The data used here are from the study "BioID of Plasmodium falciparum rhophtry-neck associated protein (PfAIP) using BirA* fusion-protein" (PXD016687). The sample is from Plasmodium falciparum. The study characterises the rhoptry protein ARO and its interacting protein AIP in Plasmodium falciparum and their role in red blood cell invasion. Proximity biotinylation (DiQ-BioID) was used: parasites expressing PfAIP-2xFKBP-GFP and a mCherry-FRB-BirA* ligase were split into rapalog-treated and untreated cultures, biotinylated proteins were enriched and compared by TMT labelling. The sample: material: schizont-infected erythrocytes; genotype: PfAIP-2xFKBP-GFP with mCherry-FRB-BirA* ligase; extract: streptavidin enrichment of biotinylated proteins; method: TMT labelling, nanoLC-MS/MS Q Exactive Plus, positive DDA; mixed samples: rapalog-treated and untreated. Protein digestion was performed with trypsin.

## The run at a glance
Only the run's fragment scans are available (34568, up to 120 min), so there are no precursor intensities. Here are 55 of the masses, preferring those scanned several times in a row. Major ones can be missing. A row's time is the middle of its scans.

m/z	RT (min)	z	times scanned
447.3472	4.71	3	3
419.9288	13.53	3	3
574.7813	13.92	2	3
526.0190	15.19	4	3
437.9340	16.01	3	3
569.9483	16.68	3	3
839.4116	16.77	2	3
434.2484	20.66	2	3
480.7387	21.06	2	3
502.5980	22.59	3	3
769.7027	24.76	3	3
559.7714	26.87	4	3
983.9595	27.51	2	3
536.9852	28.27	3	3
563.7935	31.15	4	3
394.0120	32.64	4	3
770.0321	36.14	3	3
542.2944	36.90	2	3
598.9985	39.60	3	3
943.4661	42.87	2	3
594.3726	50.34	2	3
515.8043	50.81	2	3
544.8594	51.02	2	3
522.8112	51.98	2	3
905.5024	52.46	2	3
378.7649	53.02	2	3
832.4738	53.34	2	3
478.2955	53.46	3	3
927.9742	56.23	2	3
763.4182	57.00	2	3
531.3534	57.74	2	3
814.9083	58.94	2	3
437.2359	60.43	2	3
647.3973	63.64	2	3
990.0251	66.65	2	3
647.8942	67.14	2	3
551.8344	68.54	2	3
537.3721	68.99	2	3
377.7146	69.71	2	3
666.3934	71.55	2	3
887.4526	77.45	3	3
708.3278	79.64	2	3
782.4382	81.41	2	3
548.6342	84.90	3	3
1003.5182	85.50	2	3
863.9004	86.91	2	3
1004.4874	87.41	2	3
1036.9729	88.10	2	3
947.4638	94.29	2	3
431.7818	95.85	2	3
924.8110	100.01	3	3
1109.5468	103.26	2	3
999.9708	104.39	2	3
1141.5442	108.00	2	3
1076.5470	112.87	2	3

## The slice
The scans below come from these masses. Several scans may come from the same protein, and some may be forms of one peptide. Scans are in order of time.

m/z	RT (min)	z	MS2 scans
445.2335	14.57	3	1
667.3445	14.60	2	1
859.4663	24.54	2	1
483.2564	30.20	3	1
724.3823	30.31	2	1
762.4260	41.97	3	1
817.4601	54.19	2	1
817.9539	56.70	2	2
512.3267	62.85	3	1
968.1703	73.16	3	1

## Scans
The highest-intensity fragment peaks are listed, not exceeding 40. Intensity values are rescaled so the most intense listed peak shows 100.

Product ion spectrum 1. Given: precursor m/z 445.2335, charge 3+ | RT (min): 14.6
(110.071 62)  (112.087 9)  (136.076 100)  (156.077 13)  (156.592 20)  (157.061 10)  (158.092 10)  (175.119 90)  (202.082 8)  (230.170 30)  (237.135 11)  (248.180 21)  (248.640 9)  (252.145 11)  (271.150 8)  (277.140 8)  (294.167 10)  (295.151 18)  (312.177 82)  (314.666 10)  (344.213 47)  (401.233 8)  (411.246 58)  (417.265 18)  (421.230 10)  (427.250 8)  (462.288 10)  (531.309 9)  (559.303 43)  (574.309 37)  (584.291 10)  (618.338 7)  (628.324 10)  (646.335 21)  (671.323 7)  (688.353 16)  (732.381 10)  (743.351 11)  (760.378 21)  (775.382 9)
Plausible peptides:
#1 (+229.16)-NTNSNYVHR (prob. 0.99)
Annotation: 110.071 is H immonium, 112.087 is R-NH3 immonium, 136.076 is Y immonium, 156.592 is y_2(2+), 158.092 is y_1-NH3, 175.119 is y_1, 202.082 is int. NS, 230.170 is cleaved tag, 237.135 is int. VH, 294.167 is y_2-H2O, 295.151 is y_2-NH3, 312.177 is y_2, 344.213 is b_1, 411.246 is y_3, 417.265 is a_2, 427.250 is b_2-H2O, 531.309 is a_3, 559.303 is b_3, 574.309 is y_4, 618.338 is a_4, 628.324 is b_4-H2O, 646.335 is b_4, 671.323 is y_5-NH3, 688.353 is y_5, 732.381 is a_5, 743.351 is b_5-NH3, 760.378 is b_5, 775.382 is y_6

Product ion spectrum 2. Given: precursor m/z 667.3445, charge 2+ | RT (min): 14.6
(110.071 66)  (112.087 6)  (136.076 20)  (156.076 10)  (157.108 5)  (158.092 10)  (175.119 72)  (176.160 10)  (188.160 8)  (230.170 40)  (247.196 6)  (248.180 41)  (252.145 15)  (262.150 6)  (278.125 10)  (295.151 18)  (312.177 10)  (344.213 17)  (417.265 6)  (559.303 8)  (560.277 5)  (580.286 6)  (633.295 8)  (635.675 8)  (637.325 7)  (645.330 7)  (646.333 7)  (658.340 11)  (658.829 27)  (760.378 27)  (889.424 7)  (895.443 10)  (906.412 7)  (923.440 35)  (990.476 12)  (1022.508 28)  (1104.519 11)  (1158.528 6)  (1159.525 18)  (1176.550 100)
The same neutral mass as scan 1, at another charge and at about the same time. Recurring here: scan 1's b_1, b_3, b_4, b_5, y_1 and y_2.
Plausible peptides:
#1 (+229.16)-NTNSNYVHR (prob. 0.99)
Annotation: 110.071 is H immonium, 112.087 is R-NH3 immonium, 136.076 is Y immonium, 157.108 is y_1-H2O, 158.092 is y_1-NH3, 175.119 is y_1, 230.170 is cleaved tag, 295.151 is y_2-NH3, 312.177 is y_2, 344.213 is b_1, 417.265 is a_2, 559.303 is b_3, 580.286 is b_8(2+), 646.333 is b_4, 658.340 is p-H2O(2+), 658.829 is p-NH3(2+), 760.378 is b_5, 889.424 is y_7, 895.443 is a_6, 906.412 is b_6-NH3, 923.440 is b_6, 990.476 is y_8, 1022.508 is b_7

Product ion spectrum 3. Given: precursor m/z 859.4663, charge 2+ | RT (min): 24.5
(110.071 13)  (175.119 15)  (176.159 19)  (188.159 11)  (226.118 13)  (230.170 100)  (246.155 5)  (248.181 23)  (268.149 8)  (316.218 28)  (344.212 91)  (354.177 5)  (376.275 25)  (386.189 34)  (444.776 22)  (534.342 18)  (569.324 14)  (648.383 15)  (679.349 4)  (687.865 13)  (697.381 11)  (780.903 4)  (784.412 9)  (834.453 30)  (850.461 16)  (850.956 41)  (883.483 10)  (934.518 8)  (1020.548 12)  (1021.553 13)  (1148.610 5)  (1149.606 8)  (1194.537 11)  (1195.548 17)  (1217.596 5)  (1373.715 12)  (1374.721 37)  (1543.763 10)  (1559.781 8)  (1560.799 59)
Plausible peptides:
#1 (+229.16)-NPQQSVGENGTK(+229.16) selected as M+1 (prob. 0.99)
Annotation: 230.170 is cleaved tag, 316.218 is a_1, 344.212 is b_1, 354.177 is int. PQQ, 376.275 is y_1, 534.342 is y_3, 569.324 is b_3, 648.383 is y_4, 697.381 is b_4, 784.412 is b_5, 834.453 is y_6, 850.461 is p-NH3(2+), 850.956 is p-NH3(2+) iso1, 883.483 is b_6, 1020.548 is y_8, 1021.553 is y_8 iso1, 1148.610 is y_9, 1149.606 is y_9 iso1, 1373.715 is y_11, 1374.721 is y_11 iso1

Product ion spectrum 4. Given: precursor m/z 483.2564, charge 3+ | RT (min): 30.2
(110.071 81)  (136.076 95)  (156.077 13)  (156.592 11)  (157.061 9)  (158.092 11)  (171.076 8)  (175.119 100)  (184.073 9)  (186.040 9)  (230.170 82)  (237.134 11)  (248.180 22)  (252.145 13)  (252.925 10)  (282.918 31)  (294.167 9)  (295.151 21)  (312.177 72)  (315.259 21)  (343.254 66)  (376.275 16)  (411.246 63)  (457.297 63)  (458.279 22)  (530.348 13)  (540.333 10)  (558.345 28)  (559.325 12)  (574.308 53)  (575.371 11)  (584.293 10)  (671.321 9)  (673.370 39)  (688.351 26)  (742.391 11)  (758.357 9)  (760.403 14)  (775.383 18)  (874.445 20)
Against scan 1, this peptide measures about 114.07 Da heavier. Shared peaks include that scan's y_1, y_2, y_2(2+), y_3, y_4, y_5 and y_6. Shifted by that mass: scan 1's b_3 to 673.370 (b_4 here), b_4 to 760.403 (b_5 here), b_5 to 874.445 (b_6 here).
Plausible peptides:
#1 (+229.16)-INTN(+0.98)SNYVHR (prob. 0.98)
Annotation: 110.071 is H immonium, 136.076 is Y immonium, 156.592 is y_2(2+), 158.092 is y_1-NH3, 175.119 is y_1, 230.170 is cleaved tag, 237.134 is int. VH, 294.167 is y_2-H2O, 295.151 is y_2-NH3, 312.177 is y_2, 315.259 is a_1, 343.254 is b_1, 411.246 is y_3, 457.297 is b_2, 530.348 is a_3, 540.333 is b_3-H2O, 558.345 is b_3, 574.308 is y_4, 671.321 is y_5-NH3, 673.370 is b_4, 688.351 is y_5, 742.391 is b_5-H2O, 758.357 is y_6-NH3, 760.403 is b_5, 775.383 is y_6, 874.445 is b_6

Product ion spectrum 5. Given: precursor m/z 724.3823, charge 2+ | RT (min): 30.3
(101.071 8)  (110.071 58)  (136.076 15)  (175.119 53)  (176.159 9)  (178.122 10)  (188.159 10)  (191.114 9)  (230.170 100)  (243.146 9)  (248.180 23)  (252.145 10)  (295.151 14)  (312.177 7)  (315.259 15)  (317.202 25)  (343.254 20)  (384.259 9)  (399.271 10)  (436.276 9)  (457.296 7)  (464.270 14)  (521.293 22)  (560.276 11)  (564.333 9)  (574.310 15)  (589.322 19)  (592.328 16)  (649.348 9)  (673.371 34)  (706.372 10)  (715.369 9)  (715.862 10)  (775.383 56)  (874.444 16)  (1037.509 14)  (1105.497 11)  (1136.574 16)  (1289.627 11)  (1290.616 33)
Same neutral mass as scan 4, in a different charge state and at about the same time. The peaks in common include scan 4's b_1, b_2, b_4, b_6, y_1, y_2, y_4 and y_6.
Plausible peptides:
#1 (+229.16)-INTN(+0.98)SNYVHR (prob. 0.99)
Annotation: 110.071 is H immonium, 136.076 is Y immonium, 175.119 is y_1, 230.170 is cleaved tag, 295.151 is y_2-NH3, 312.177 is y_2, 315.259 is a_1, 343.254 is b_1, 457.296 is b_2, 574.310 is y_4, 673.371 is b_4, 715.369 is p-H2O(2+), 715.862 is p-NH3(2+), 775.383 is y_6, 874.444 is b_6, 1037.509 is b_7, 1105.497 is y_9, 1136.574 is b_8

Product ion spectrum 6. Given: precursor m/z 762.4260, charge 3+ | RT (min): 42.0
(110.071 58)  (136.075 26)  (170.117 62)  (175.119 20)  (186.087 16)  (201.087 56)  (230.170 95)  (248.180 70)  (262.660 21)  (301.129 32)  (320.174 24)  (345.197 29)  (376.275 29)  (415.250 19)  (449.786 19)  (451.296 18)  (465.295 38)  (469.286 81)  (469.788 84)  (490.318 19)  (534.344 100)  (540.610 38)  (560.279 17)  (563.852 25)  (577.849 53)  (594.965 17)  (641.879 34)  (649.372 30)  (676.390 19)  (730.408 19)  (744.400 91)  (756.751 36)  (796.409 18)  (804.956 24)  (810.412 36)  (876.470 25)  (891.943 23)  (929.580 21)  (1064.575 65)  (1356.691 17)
Plausible peptides:
#1 (+229.16)-DLK(+229.16)NPQQSVGEN(-17.03)GTK(+229.16) (prob. 0.35)
Annotation: 230.170 is cleaved tag, 345.197 is b_1, 376.275 is y_1, 465.295 is b_4(2+), 534.344 is y_3, 577.849 is b_6(2+), 641.879 is b_7(2+), 676.390 is b_8-H2O(2+), 756.751 is p-NH3(3+), 876.470 is b_12(2+), 929.580 is b_4, 1356.691 is y_11

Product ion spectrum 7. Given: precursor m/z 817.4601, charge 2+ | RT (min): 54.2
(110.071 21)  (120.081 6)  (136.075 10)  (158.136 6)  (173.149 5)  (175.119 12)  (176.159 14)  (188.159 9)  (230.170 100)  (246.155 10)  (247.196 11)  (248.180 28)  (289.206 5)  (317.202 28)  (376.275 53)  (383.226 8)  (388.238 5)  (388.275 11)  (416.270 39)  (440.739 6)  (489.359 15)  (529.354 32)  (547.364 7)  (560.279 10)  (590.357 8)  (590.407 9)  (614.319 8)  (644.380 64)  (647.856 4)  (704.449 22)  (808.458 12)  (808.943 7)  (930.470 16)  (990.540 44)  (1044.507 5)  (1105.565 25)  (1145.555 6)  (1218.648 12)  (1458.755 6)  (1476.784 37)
Plausible peptides:
#1 (+229.16)-SVLN(+0.98)GNDNTIK(+229.16) (prob. 0.99)
Annotation: 230.170 is cleaved tag, 289.206 is a_1, 317.202 is b_1, 376.275 is y_1, 388.275 is a_2, 416.270 is b_2, 489.359 is y_2, 529.354 is b_3, 590.407 is y_3, 644.380 is b_4, 704.449 is y_4, 808.458 is p-H2O(2+), 808.943 is p-NH3(2+), 930.470 is b_7, 990.540 is y_7, 1044.507 is b_8, 1105.565 is y_8, 1145.555 is b_9, 1218.648 is y_9

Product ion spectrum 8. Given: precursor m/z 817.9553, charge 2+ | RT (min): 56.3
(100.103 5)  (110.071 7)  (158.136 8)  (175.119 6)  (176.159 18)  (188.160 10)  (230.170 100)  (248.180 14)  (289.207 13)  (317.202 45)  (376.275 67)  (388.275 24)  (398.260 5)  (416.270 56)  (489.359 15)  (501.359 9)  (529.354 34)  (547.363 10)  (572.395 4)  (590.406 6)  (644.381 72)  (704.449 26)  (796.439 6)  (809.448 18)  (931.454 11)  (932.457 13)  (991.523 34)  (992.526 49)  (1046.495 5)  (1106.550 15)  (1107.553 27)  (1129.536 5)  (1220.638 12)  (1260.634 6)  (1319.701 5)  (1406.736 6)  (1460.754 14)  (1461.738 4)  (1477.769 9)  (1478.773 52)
Against scan 7, the neutral mass is about 0.99 Da heavier. Shared peaks include that scan's b_1, b_2, b_3, b_4, y_1, y_2, y_3 and y_4. Moved by the same mass: scan 7's b_7 to 931.454, y_7 to 991.523, y_8 to 1106.550.
Plausible peptides:
#1 (+229.16)-SVLN(+0.98)GN(+0.98)DNTIK(+229.16) (prob. 0.99)
Annotation: 230.170 is cleaved tag, 289.207 is a_1, 317.202 is b_1, 376.275 is y_1, 388.275 is a_2, 398.260 is b_2-H2O, 416.270 is b_2, 489.359 is y_2, 501.359 is a_3, 529.354 is b_3, 572.395 is y_3-H2O, 590.406 is y_3, 644.381 is b_4, 704.449 is y_4, 931.454 is b_7, 991.523 is y_7, 1106.550 is y_8

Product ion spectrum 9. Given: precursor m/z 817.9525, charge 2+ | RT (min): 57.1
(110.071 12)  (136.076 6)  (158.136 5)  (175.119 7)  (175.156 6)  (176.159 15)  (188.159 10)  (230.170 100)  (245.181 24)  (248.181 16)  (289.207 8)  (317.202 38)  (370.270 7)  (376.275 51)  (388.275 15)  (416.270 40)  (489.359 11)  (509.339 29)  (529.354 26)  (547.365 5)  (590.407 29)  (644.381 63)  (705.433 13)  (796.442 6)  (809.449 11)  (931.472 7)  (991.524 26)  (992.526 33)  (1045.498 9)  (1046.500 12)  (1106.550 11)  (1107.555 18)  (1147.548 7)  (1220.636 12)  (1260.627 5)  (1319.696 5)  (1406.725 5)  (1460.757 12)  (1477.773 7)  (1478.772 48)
Same precursor as scan 8. A modification may sit on another residue here, which would move the fragments between the two sites. Recurring here: that scan's b_2, b_3, b_4, y_1, y_2, y_3, y_7 and y_8.
Plausible peptides:
#1 (+229.16)-SVLN(+0.98)GNDN(+0.98)TIK(+229.16) (prob. 0.99)
Annotation: 230.170 is cleaved tag, 289.207 is a_1, 317.202 is b_1, 376.275 is y_1, 388.275 is a_2, 416.270 is b_2, 489.359 is y_2, 529.354 is b_3, 590.407 is y_3, 644.381 is b_4, 705.433 is y_4, 991.524 is y_7, 1045.498 is b_8, 1106.550 is y_8

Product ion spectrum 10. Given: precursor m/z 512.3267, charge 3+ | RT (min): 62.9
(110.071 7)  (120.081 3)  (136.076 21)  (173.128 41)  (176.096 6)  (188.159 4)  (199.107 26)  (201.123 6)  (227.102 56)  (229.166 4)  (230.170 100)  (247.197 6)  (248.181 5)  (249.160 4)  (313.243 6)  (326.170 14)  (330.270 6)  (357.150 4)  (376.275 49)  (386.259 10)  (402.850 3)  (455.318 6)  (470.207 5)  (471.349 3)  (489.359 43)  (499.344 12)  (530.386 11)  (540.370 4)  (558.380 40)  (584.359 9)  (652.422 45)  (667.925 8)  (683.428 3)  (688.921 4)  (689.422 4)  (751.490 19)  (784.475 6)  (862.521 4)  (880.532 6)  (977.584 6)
Plausible peptides:
#1 SIK(+229.16)PEVYLK(+229.16) (prob. 0.99)
Annotation: 136.076 is Y immonium, 173.128 is a_2, 199.107 is int. PE-CO, 201.123 is b_2, 227.102 is int. PE, 230.170 is cleaved tag, 326.170 is int. PEV, 376.275 is y_1, 455.318 is int. K(+229.16)P, 471.349 is y_2-H2O, 489.359 is y_2, 530.386 is a_3, 540.370 is b_3-H2O, 558.380 is b_3, 584.359 is int. K(+229.16)PE, 652.422 is y_3, 667.925 is y_7(2+), 683.428 is int. K(+229.16)PEV, 751.490 is y_4, 784.475 is b_5, 862.521 is y_5-H2O, 880.532 is y_5, 977.584 is y_6

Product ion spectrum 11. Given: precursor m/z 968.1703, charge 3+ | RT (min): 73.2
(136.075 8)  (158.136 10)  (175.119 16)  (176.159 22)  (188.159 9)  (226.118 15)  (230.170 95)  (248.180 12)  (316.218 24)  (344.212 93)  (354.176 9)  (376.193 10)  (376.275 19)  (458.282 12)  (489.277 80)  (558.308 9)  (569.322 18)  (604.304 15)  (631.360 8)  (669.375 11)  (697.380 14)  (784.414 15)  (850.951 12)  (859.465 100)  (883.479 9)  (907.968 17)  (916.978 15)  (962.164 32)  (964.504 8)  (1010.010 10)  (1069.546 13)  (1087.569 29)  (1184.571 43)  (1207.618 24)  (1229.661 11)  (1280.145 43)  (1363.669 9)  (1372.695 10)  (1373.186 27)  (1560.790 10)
Plausible peptides:
#1 (+229.16)-NPQQSVGEN(+0.98)GTK(+229.16)DLLQEDLGGSR selected as M+1 (prob. 0.90)
Annotation: 175.119 is y_1, 226.118 is int. PQ, 230.170 is cleaved tag, 316.218 is a_1, 344.212 is b_1, 354.176 is int. PQQ, 376.193 is y_4, 489.277 is y_5, 569.322 is b_3, 604.304 is y_6, 631.360 is int. N(+0.98)GTK(+229.16), 697.380 is b_4, 784.414 is b_5, 850.951 is y_14-NH3(2+), 859.465 is y_14(2+), 883.479 is b_6, 907.968 is b_13(2+), 916.978 is y_15(2+), 962.164 is p-NH3(3+), 964.504 is b_14(2+), 1010.010 is y_17(2+), 1069.546 is b_8, 1087.569 is y_10, 1184.571 is b_9

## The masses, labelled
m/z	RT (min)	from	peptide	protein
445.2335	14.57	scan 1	(+229.16)-NTNSNYVHR	EBA-175
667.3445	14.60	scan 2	(+229.16)-NTNSNYVHR	EBA-175
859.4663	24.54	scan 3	(+229.16)-NPQQSVGENGTK(+229.16) selected as M+1	EBA-175
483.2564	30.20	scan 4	(+229.16)-INTN(+0.98)SNYVHR	EBA-175
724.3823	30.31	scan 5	(+229.16)-INTN(+0.98)SNYVHR	EBA-175
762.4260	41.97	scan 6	(+229.16)-DLK(+229.16)NPQQSVGEN(-17.03)GTK(+229.16) (only a guess)	EBA-175, if the peptide is right
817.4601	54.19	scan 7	(+229.16)-SVLN(+0.98)GNDNTIK(+229.16)	EBA-175
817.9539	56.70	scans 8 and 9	(+229.16)-SVLN(+0.98)GN(+0.98)DNTIK(+229.16)	EBA-175
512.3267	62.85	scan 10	SIK(+229.16)PEVYLK(+229.16)	EBA-175
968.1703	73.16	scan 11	(+229.16)-NPQQSVGEN(+0.98)GTK(+229.16)DLLQEDLGGSR selected as M+1	EBA-175

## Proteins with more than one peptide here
- Scans 1, 2, 3, 4, 5, 7, 8, 9, 10 and 11: 6 peptides of Erythrocyte-binding antigen-175 (EBA-175, Q05644). These scans cover residues 436-446, 572-581, 704-712 and 794-816 of its 1421 residues. Scan 6 may belong here too.